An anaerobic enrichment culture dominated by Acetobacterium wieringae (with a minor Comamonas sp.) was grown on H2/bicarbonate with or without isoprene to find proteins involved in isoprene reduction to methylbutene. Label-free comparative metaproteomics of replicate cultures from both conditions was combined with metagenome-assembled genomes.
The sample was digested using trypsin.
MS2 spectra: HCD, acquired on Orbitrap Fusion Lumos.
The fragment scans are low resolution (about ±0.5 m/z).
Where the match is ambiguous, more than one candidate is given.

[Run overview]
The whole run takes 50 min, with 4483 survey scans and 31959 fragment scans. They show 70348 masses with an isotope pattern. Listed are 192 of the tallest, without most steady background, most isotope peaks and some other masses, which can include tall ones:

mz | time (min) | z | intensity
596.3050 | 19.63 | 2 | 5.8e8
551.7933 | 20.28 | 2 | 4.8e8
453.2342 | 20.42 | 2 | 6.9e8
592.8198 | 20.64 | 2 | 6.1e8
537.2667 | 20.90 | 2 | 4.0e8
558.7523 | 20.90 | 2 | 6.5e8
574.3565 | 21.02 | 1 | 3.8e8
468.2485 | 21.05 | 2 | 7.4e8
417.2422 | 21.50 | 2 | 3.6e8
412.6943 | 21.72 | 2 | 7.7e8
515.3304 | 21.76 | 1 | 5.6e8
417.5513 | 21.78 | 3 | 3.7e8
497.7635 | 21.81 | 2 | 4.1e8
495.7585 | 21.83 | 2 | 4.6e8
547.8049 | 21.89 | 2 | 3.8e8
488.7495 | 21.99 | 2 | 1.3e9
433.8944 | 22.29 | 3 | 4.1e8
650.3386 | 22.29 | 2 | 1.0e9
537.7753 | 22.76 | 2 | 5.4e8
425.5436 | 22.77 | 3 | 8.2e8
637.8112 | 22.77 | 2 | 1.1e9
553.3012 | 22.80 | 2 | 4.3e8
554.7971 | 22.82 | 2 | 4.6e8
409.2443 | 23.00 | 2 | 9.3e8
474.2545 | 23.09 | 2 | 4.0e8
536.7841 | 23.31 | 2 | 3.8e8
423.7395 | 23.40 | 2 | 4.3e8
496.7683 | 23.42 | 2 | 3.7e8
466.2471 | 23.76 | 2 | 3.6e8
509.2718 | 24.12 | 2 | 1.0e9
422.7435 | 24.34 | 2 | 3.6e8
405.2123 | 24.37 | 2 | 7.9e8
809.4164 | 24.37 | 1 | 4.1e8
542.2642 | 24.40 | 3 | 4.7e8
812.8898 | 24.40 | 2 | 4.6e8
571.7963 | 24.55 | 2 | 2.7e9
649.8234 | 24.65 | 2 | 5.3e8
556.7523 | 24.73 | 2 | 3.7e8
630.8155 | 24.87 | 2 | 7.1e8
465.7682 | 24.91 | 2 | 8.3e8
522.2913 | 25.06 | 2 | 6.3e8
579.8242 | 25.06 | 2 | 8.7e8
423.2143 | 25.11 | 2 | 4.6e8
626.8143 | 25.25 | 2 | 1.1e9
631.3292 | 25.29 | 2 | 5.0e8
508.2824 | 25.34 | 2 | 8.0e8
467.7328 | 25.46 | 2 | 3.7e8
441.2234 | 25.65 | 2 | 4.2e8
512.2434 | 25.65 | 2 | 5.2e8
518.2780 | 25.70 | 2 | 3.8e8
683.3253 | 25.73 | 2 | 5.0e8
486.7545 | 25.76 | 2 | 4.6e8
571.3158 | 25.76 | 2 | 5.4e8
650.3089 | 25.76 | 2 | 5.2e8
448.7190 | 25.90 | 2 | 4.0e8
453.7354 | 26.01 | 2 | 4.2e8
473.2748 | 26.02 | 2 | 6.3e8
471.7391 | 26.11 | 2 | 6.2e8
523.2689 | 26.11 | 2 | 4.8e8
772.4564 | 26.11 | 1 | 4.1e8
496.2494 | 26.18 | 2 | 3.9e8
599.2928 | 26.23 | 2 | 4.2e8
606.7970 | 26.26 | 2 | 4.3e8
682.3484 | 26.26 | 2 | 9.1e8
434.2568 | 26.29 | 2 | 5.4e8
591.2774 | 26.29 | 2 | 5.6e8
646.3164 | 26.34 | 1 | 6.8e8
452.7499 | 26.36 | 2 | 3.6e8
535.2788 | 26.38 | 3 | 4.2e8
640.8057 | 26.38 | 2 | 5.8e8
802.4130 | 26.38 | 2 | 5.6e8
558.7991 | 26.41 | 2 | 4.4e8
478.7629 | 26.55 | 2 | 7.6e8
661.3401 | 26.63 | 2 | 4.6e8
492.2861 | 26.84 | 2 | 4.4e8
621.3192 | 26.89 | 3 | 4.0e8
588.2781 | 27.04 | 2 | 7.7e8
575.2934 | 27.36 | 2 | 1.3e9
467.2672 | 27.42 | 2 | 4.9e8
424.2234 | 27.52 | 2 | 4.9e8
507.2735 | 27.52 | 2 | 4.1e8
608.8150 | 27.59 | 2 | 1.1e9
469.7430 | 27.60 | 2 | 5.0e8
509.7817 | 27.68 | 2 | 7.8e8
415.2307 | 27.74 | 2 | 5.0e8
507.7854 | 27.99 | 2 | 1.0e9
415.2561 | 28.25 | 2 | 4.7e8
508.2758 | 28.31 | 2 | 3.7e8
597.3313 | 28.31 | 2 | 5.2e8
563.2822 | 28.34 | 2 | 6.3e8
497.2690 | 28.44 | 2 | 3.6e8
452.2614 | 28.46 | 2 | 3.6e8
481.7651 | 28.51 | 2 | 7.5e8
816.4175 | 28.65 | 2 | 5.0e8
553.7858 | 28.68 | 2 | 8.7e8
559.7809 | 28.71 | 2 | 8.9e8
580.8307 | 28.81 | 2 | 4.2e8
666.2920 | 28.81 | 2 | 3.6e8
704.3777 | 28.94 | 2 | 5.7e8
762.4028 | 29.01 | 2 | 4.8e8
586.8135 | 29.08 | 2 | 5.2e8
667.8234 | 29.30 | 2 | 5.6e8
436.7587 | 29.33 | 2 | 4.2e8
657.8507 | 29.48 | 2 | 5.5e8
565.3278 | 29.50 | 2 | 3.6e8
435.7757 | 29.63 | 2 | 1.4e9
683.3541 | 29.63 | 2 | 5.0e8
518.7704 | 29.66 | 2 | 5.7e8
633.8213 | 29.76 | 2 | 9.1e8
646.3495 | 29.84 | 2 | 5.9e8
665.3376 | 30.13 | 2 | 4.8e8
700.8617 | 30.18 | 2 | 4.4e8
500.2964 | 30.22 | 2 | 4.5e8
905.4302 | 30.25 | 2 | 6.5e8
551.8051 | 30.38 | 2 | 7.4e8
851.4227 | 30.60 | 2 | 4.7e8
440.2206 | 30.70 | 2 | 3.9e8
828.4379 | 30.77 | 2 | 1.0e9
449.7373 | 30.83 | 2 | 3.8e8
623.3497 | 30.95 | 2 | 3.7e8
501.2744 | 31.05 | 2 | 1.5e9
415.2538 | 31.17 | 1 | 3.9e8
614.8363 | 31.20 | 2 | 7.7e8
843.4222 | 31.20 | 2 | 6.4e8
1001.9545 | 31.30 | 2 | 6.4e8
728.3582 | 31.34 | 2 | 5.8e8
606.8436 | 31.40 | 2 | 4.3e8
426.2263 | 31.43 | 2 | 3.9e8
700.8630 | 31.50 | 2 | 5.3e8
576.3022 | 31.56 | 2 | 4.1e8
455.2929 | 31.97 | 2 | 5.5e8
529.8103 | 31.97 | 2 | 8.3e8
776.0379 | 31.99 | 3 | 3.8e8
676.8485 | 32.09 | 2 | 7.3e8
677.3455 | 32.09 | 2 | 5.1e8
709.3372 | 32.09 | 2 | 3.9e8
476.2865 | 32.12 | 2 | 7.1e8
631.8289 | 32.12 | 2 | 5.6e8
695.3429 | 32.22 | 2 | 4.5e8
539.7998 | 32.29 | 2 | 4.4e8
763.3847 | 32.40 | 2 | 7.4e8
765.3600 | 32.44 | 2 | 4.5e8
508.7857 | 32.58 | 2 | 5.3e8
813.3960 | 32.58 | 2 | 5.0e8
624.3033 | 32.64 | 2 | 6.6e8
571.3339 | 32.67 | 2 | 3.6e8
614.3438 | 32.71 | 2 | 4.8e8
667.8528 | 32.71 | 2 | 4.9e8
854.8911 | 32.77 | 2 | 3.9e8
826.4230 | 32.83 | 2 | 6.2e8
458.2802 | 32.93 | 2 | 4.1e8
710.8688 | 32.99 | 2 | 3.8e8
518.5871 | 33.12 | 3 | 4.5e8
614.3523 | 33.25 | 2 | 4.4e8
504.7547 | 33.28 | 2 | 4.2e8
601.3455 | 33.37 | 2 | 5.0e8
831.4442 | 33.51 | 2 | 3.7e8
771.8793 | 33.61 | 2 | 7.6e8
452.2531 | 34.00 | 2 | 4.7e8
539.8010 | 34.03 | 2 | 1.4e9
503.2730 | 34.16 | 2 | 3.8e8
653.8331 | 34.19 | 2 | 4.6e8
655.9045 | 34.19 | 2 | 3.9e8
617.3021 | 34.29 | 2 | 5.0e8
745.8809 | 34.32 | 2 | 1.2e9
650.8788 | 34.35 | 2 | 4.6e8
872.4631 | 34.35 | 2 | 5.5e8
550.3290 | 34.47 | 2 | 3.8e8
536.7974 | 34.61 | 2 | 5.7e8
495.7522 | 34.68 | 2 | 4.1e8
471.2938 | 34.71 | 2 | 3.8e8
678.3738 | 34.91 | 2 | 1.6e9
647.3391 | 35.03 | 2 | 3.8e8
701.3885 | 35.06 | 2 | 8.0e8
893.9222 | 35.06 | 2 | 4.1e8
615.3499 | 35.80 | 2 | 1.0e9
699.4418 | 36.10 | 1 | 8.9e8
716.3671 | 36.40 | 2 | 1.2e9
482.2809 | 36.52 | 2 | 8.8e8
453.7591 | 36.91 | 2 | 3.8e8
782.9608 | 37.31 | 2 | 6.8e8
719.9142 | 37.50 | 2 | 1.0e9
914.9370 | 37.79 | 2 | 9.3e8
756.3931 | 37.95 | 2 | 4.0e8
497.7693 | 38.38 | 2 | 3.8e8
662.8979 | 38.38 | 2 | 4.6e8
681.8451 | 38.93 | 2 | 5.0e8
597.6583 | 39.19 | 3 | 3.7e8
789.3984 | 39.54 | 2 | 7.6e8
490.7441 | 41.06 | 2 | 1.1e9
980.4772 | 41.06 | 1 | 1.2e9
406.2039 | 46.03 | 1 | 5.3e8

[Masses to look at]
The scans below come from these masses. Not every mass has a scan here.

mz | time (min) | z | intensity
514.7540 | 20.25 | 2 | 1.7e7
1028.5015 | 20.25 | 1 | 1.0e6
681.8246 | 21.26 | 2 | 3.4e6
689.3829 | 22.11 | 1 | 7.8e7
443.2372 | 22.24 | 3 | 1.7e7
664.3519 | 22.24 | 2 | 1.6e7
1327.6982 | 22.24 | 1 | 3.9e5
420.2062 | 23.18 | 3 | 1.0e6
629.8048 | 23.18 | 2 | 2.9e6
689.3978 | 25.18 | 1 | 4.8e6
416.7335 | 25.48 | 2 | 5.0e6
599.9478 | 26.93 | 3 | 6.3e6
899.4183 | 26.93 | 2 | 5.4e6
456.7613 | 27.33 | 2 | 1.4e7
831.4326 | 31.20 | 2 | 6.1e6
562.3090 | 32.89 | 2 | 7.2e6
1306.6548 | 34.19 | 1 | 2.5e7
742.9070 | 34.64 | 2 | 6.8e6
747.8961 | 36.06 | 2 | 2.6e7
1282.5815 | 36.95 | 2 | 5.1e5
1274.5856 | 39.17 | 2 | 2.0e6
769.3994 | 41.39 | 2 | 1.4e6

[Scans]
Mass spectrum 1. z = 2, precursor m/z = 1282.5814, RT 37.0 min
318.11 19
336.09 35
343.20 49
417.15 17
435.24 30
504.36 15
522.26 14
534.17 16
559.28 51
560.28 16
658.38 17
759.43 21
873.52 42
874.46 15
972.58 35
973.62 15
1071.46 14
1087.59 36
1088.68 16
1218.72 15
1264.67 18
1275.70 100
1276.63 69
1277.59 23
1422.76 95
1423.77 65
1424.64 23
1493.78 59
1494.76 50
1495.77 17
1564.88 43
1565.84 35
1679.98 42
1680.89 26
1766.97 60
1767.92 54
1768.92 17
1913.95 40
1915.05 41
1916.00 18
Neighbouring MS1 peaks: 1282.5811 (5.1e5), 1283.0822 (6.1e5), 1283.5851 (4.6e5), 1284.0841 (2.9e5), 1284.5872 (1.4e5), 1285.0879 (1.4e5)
Putative IDs:
1. STM(ox)VSEFSDAAFGMDVNTVSEPVK (99%)
Annotated peaks:
343.20: y3+
559.28: y5+
658.38: y6+
759.43: y7+
873.52: y8+
972.58: y9+
1087.59: y10+
1218.72: y11+
1275.70: y12+
1422.76: y13+
1493.78: y14+
1564.88: y15+
1679.98: y16+
1766.97: y17+
1913.95: y18+
336.09: b3+
435.24: b4+
522.26: b5+
1071.46: b10+
318.11: b3-H2O+
417.15: b4-H2O+
504.36: b5-H2O+
560.28: y5+ iso1
874.46: y8+ iso1
973.62: y9+ iso1
1088.68: y10+ iso1
1276.63: y12+ iso1
1423.77: y13+ iso1
1494.76: y14+ iso1
1565.84: y15+ iso1
1680.89: y16+ iso1
1767.92: y17+ iso1
1915.05: y18+ iso1

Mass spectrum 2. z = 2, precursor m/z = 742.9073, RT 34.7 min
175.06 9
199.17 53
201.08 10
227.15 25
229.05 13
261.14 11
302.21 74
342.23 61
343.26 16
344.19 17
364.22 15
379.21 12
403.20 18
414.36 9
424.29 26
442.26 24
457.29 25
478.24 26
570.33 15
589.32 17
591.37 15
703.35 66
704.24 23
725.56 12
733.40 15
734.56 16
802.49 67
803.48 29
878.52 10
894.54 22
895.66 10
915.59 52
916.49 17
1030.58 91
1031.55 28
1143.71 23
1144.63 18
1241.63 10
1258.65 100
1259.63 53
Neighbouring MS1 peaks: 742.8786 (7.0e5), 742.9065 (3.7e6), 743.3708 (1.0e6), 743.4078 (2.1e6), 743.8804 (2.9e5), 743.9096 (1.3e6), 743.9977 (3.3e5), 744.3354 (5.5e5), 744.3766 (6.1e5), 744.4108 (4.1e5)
Putative IDs:
1. IIDIDLVNSQQAR (99%)
Annotated peaks:
175.06: y1+
589.32: y5+
703.35: y6+
802.49: y7+
915.59: y8+
1030.58: y9+
1143.71: y10+
1258.65: y11+
227.15: b2+
342.23: b3+
570.33: b5+
1241.63: y11-NH3+
878.52: b8-H2O+
199.17: a2+
704.24: y6+ iso1
803.48: y7+ iso1
916.49: y8+ iso1
1031.55: y9+ iso1
1144.63: y10+ iso1
1259.63: y11+ iso1

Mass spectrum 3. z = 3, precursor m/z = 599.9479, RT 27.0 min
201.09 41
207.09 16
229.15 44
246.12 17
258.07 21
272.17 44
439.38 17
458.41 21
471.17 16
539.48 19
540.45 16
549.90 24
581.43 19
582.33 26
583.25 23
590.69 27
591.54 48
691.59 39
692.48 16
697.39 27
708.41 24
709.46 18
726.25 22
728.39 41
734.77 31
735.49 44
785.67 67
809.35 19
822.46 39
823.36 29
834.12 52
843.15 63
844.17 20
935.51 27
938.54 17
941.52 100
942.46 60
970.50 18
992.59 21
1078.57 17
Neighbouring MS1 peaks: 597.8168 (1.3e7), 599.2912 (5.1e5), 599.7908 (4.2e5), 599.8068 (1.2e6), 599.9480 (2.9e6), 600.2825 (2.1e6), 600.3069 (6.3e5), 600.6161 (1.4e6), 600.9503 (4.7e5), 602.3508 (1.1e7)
Putative IDs:
1. LDTSSESHPFYTGTQK (99%)
Annotated peaks:
697.39: y6+
941.52: y8+
471.17: y8++
1078.57: y9+
691.59: y12++
734.77: y13++
785.67: y14++
843.15: y15++
229.15: b2+
201.09: a2+
942.46: y8+ iso1

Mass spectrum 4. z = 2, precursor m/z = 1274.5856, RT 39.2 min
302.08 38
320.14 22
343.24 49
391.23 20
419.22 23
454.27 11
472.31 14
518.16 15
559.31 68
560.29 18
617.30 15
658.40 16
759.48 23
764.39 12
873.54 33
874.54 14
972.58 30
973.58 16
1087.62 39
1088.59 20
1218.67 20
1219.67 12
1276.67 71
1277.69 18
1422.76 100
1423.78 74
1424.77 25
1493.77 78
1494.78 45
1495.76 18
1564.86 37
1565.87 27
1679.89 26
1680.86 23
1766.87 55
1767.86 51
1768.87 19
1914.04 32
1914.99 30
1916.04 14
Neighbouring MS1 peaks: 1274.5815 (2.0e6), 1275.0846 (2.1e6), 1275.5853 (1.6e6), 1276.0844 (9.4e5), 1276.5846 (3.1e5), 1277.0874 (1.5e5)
Against scan 1, this peptide measures about 15.99 Da lighter. Shared peaks include scan 1's y10+, y11+, y13+, y14+, y15+, y16+, y17+ and y18+. Moved by the same mass: that scan's b3+ to 320.14, b4+ to 419.22.
Putative IDs:
1. STMVSEFSDAAFGMDVNTVSEPVK (99%)
Annotated peaks:
343.24: y3+
472.31: y4+
559.31: y5+
658.40: y6+
759.48: y7+
873.54: y8+
972.58: y9+
1087.62: y10+
1218.67: y11+
1422.76: y13+
1493.77: y14+
1564.86: y15+
1679.89: y16+
1766.87: y17+
1914.04: y18+
320.14: b3+
419.22: b4+
454.27: y4-H2O+
302.08: b3-H2O+
617.30: b6-H2O+
764.39: b7-H2O+
391.23: a4+
560.29: y5+ iso1
874.54: y8+ iso1
973.58: y9+ iso1
1088.59: y10+ iso1
1219.67: y11+ iso1
1423.78: y13+ iso1
1494.78: y14+ iso1
1565.87: y15+ iso1
1680.86: y16+ iso1
1767.86: y17+ iso1
1914.99: y18+ iso1

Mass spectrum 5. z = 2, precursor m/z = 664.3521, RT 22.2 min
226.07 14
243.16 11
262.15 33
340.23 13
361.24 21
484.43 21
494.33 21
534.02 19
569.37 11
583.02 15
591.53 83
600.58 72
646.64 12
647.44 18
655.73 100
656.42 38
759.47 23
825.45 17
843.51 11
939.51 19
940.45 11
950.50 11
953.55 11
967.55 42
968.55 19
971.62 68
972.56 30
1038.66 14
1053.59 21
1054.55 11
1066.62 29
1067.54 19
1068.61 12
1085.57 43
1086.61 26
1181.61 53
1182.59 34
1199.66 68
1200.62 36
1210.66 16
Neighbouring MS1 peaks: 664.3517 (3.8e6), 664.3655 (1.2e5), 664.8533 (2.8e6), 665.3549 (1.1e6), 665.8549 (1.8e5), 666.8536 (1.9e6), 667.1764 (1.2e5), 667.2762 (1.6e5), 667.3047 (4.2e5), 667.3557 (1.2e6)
Putative IDs:
1. KNNPDRLEVDK (99%)
Annotated peaks:
262.15: y2+
361.24: y3+
759.47: y6+
971.62: y8+
1085.57: y9+
1199.66: y10+
600.58: y10++
243.16: b2+
569.37: b5+
967.55: b8+
484.43: b8++
1066.62: b9+
534.02: b9++
1181.61: b10+
953.55: y8-H2O+
226.07: b2-NH3+
340.23: b3-NH3+
950.50: b8-NH3+
939.51: a8+
591.53: b10++ or y10-H2O++
655.73: precursor-H2O++
968.55: b8+ iso1
972.56: y8+ iso1
1086.61: y9+ iso1
1182.59: b10+ iso1
1200.62: y10+ iso1

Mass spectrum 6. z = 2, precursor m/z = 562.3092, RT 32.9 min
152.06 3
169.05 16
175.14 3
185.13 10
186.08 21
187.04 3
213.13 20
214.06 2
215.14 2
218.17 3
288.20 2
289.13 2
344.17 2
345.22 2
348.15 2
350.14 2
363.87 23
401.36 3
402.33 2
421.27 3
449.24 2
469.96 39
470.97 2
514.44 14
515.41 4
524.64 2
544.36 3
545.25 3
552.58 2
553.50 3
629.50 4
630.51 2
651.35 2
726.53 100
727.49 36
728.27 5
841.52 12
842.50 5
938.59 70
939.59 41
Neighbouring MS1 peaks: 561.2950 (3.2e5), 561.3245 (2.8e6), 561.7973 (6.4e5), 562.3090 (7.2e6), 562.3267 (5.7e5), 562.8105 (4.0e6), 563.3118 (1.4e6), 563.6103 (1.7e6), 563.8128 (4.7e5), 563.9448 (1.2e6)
Putative IDs:
1. GQPDPDLLIR (99%)
Annotated peaks:
175.14: y1+
401.36: y3+
514.44: y4+
629.50: y5+
726.53: y6+
363.87: y6++
841.52: y7+
421.27: y7++
938.59: y8+
469.96: y8++
186.08: b2+
169.05: b2-NH3+
553.50: precursor-H2O++
515.41: y4+ iso1
630.51: y5+ iso1
727.49: y6+ iso1
842.50: y7+ iso1
939.59: y8+ iso1

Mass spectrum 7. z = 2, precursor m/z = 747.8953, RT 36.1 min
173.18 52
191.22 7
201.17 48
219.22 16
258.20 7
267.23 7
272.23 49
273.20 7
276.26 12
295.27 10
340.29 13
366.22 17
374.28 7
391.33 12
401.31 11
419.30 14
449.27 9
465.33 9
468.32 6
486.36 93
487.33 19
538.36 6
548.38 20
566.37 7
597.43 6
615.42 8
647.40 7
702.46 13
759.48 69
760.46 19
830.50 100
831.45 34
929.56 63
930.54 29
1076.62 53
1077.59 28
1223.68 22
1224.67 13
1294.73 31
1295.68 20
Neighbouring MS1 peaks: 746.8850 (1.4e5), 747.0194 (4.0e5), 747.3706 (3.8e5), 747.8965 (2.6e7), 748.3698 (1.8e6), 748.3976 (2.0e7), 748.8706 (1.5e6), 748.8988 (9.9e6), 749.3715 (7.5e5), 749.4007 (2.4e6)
Putative IDs:
1. TVAFFVAGSEPIEK (99%)
Annotated peaks:
276.26: y2+
486.36: y4+
615.42: y5+
702.46: y6+
759.48: y7+
830.50: y8+
929.56: y9+
465.33: y9++
1076.62: y10+
1223.68: y11+
1294.73: y12+
201.17: b2+
272.23: b3+
419.30: b4+
566.37: b5+
258.20: y2-H2O+
468.32: y4-H2O+
597.43: y5-H2O+
401.31: b4-H2O+
548.38: b5-H2O+
647.40: b6-H2O+
173.18: a2+
391.33: a4+
538.36: a5+
487.33: y4+ iso1
760.46: y7+ iso1
831.45: y8+ iso1
930.54: y9+ iso1
1077.59: y10+ iso1
1224.67: y11+ iso1
1295.68: y12+ iso1

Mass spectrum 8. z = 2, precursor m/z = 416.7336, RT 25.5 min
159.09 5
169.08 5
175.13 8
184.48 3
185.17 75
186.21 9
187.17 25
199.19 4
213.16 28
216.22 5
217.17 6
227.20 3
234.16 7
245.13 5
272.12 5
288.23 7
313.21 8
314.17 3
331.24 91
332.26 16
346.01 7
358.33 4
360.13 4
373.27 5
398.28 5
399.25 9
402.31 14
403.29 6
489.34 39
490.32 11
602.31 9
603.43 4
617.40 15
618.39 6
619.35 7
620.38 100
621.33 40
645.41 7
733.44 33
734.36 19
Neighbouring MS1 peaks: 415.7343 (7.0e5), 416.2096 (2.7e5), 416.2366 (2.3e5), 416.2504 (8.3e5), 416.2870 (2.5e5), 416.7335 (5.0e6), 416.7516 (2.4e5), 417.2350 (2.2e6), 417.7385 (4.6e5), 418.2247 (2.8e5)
Putative IDs:
1. VIMSAPSK (50%)
2. VLMSAPSK (50%)
The sequence fits with Ile and with Leu.
Annotated peaks (top candidate):
234.16: y2+
331.24: y3+
402.31: y4+
489.34: y5+
620.38: y6+
733.44: y7+
213.16: b2+
216.22: y2-H2O+
217.17: y2-NH3+
313.21: y3-H2O+
602.31: y6-H2O+
185.17: a2+
490.32: y5+ iso1
603.43: y6-H2O+ iso1
621.33: y6+ iso1
734.36: y7+ iso1

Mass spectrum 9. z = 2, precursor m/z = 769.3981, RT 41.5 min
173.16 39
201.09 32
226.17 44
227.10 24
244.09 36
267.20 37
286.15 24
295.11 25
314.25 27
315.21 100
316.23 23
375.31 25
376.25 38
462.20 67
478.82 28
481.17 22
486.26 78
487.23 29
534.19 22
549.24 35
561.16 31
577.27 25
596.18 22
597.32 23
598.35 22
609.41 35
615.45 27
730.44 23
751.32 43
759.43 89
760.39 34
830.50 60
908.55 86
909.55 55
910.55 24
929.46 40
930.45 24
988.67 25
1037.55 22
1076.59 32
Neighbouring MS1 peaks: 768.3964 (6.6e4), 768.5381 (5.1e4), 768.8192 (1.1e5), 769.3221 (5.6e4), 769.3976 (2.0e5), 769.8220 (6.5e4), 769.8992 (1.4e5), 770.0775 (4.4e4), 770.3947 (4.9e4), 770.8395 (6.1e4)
Relative to scan 7, this peptide measures about 43.01 Da heavier. Recurring here: that scan's y4+, y5+, y7+, y8+, y9+ and y10+. Moved by the same mass: scan 7's b2+ to 244.09, b3+ to 315.21, b4+ to 462.20, b5+ to 609.41.
Putative IDs:
1. (carb)-TVAFFVAGSEPIEK (90%)
Annotated peaks:
486.26: y4+
615.45: y5+
759.43: y7+
830.50: y8+
929.46: y9+
1076.59: y10+
244.09: b2+
315.21: b3+
462.20: b4+
609.41: b5+
597.32: y5-H2O+
226.17: b2-H2O+
487.23: y4+ iso1
930.45: y9+ iso1

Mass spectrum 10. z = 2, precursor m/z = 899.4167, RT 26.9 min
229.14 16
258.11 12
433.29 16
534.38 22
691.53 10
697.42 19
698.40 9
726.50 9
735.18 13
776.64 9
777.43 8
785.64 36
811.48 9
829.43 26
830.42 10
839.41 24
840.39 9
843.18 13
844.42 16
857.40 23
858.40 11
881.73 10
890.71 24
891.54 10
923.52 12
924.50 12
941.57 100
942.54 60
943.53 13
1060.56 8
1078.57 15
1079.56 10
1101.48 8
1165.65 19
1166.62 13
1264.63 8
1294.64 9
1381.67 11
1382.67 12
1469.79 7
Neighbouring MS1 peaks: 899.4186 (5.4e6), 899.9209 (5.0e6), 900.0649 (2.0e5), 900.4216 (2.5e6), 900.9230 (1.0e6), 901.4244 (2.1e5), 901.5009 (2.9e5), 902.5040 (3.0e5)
The same neutral mass as scan 3, at another charge and at about the same time. Recurring here: that scan's b2+, y6+, y8+, y9+, y12++, y13++, y14++ and y15++.
Putative IDs:
1. LDTSSESHPFYTGTQK (99%)
Annotated peaks:
433.29: y4+
534.38: y5+
697.42: y6+
844.42: y7+
941.57: y8+
1078.57: y9+
1165.65: y10+
1294.64: y11+
1381.67: y12+
691.53: y12++
735.18: y13++
785.64: y14++
843.18: y15++
229.14: b2+
857.40: b8+
1101.48: b10+
1264.63: b11+
258.11: y2-NH3+
923.52: y8-H2O+
924.50: y8-NH3+
1060.56: y9-H2O+
776.64: y14-H2O++
839.41: b8-H2O+
829.43: a8+
890.71: precursor-H2O++
698.40: y6+ iso1
840.39: b8-H2O+ iso1
858.40: b8+ iso1
942.54: y8+ iso1
1079.56: y9+ iso1
1166.62: y10+ iso1

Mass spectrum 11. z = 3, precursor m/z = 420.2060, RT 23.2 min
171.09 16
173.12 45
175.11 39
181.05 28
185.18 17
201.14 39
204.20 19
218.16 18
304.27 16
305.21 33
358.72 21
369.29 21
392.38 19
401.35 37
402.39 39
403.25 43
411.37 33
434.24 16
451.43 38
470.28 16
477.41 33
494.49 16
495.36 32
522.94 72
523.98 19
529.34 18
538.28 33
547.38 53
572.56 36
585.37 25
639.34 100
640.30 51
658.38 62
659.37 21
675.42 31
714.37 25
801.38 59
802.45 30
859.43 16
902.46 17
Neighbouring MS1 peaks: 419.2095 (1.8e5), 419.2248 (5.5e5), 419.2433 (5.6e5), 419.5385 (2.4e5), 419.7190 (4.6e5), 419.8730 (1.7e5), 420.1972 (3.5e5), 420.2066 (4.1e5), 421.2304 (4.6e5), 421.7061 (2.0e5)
Putative IDs:
1. GVLSTSEDTHGR (99%)
Annotated peaks:
175.11: y1+
369.29: y3+
185.18: y3++
470.28: y4+
585.37: y5+
714.37: y6+
801.38: y7+
902.46: y8+
495.36: y9++
392.38: y7-H2O++
401.35: y7++ or y11+++
802.45: y7+ iso1

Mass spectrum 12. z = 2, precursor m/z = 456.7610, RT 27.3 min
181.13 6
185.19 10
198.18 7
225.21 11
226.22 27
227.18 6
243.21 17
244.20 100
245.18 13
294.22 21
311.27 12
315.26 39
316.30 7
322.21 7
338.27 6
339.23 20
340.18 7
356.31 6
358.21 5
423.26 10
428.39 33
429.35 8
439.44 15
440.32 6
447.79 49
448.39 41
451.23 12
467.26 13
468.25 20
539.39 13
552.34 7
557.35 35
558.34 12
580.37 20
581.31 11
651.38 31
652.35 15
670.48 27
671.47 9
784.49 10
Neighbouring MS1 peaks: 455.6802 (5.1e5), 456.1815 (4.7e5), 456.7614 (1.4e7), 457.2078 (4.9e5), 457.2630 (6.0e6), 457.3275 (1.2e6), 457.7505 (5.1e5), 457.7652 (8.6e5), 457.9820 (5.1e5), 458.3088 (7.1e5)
Putative IDs:
1. QNLELAPK (99%)
Annotated peaks:
244.20: y2+
315.26: y3+
428.39: y4+
557.35: y5+
670.48: y6+
784.49: y7+
243.21: b2+
356.31: b3+
539.39: y5-H2O+
225.21: b2-H2O+
338.27: b3-H2O+
339.23: b3-NH3+
467.26: b4-H2O+
468.25: b4-NH3+
580.37: b5-H2O+
651.38: b6-H2O+
226.22: y2-H2O+ or b2-NH3+
447.79: precursor-H2O++
429.35: y4+ iso1
558.34: y5+ iso1
671.47: y6+ iso1

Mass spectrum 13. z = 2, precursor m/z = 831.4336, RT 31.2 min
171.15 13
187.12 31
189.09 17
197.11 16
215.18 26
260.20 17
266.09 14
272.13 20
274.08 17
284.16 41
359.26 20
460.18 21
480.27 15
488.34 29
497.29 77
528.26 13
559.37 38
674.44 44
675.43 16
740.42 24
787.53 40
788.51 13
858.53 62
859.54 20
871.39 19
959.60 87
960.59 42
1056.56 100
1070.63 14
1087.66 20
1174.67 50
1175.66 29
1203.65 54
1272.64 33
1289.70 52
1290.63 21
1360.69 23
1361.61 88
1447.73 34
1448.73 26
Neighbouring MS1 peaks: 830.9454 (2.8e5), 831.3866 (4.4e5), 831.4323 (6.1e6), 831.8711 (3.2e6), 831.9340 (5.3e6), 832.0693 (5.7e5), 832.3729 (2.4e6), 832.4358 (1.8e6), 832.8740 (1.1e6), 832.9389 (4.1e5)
Putative IDs:
1. LTSADSQTAIDAEVIK (99%)
Annotated peaks:
260.20: y2+
359.26: y3+
559.37: y5+
674.44: y6+
787.53: y7+
858.53: y8+
959.60: y9+
480.27: y9++
1087.66: y10+
1174.67: y11+
1289.70: y12+
1360.69: y13+
1447.73: y14+
215.18: b2+
1070.63: y10-NH3+
1272.64: y12-NH3+
197.11: b2-H2O+
284.16: b3-H2O+
187.12: a2+
274.08: a3+
460.18: a5+
488.34: y4+ or b5+
675.43: y6+ iso1
788.51: y7+ iso1
859.54: y8+ iso1
960.59: y9+ iso1
1175.66: y11+ iso1
1290.63: y12+ iso1
1448.73: y14+ iso1

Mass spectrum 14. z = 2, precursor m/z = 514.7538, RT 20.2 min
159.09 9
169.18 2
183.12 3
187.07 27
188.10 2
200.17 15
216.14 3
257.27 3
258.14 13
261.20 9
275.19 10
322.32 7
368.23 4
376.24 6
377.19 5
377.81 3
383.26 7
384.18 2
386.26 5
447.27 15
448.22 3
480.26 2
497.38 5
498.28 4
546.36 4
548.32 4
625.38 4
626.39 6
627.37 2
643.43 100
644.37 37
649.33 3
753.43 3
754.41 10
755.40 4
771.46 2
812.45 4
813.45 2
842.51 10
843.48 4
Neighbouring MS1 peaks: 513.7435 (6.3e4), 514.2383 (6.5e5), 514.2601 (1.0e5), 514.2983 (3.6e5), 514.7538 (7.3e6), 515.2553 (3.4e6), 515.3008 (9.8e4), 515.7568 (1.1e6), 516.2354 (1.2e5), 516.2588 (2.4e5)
Putative IDs:
1. GEAQPVADNK (99%)
Annotated peaks:
261.20: y2+
376.24: y3+
447.27: y4+
546.36: y5+
643.43: y6+
322.32: y6++
771.46: y7+
842.51: y8+
187.07: b2+
258.14: b3+
386.26: b4+
626.39: y6-NH3+
753.43: y7-H2O+
754.41: y7-NH3+
169.18: b2-H2O+
368.23: b4-H2O+
159.09: a2+
448.22: y4+ iso1
627.37: y6-NH3+ iso1
644.37: y6+ iso1
755.40: y7-NH3+ iso1
843.48: y8+ iso1

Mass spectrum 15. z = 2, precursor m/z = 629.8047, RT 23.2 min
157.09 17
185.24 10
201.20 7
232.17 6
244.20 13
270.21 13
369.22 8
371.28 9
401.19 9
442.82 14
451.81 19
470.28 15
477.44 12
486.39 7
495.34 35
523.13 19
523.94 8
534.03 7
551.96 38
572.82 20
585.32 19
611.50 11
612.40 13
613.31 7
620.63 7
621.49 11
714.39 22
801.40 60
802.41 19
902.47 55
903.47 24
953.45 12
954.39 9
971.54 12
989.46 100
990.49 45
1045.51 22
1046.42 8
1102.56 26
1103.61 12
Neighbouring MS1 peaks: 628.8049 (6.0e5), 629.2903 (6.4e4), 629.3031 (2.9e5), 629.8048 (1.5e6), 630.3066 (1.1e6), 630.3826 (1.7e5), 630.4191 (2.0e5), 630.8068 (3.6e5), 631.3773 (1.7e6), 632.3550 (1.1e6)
Same neutral mass as scan 11, at another charge and at about the same time. Shared peaks include that scan's y3+, y4+, y5+, y6+, y7+, y8+ and y9++.
Putative IDs:
1. GVLSTSEDTHGR (99%)
Annotated peaks:
232.17: y2+
369.22: y3+
470.28: y4+
585.32: y5+
714.39: y6+
801.40: y7+
401.19: y7++
902.47: y8+
451.81: y8++
989.46: y9+
495.34: y9++
1102.56: y10+
551.96: y10++
157.09: b2+
270.21: b3+
442.82: y8-H2O++
971.54: y9-H2O+
486.39: y9-H2O++
534.03: b11-H2O++
802.41: y7+ iso1
903.47: y8+ iso1
990.49: y9+ iso1
1103.61: y10+ iso1

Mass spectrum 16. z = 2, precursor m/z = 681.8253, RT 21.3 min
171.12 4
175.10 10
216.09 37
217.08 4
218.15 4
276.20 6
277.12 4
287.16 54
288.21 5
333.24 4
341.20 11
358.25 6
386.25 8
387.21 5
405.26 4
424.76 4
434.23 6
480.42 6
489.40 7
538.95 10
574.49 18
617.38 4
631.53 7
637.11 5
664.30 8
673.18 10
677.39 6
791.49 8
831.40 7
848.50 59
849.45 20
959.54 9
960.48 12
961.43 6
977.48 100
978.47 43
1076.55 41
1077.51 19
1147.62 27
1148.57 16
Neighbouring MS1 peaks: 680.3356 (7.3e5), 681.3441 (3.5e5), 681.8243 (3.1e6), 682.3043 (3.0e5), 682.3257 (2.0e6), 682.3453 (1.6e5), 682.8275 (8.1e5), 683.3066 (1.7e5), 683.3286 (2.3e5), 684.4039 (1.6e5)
Putative IDs:
1. TNAVEGNNEMKR (99%)
Annotated peaks:
175.10: y1+
434.23: y3+
677.39: y5+
791.49: y6+
848.50: y7+
424.76: y7++
977.48: y8+
489.40: y8++
1076.55: y9+
538.95: y9++
1147.62: y10+
574.49: y10++
631.53: y11++
216.09: b2+
287.16: b3+
386.25: b4+
831.40: y7-NH3+
959.54: y8-H2O+
960.48: y8-NH3+
480.42: y8-H2O++
358.25: a4+
673.18: precursor-H2O++
849.45: y7+ iso1
961.43: y8-NH3+ iso1
978.47: y8+ iso1
1077.51: y9+ iso1
1148.57: y10+ iso1

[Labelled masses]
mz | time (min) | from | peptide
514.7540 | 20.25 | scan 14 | GEAQPVADNK
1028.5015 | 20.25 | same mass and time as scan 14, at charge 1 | GEAQPVADNK
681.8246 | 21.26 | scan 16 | TNAVEGNNEMKR
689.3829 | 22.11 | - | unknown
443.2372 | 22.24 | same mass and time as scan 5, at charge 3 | KNNPDRLEVDK
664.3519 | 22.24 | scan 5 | KNNPDRLEVDK
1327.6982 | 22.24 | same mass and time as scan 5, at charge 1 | KNNPDRLEVDK
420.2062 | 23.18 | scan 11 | GVLSTSEDTHGR
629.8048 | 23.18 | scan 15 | GVLSTSEDTHGR
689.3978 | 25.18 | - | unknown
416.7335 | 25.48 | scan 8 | VIMSAPSK (I or L uncertain)
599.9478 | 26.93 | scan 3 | LDTSSESHPFYTGTQK
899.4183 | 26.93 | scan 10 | LDTSSESHPFYTGTQK
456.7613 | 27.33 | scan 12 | QNLELAPK
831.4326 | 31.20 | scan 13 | LTSADSQTAIDAEVIK
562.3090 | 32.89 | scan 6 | GQPDPDLLIR
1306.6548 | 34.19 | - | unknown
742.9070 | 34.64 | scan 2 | IIDIDLVNSQQAR
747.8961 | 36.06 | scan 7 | TVAFFVAGSEPIEK
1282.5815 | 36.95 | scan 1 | STM(ox)VSEFSDAAFGMDVNTVSEPVK
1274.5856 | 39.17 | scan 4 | STMVSEFSDAAFGMDVNTVSEPVK
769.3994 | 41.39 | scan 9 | (carb)-TVAFFVAGSEPIEK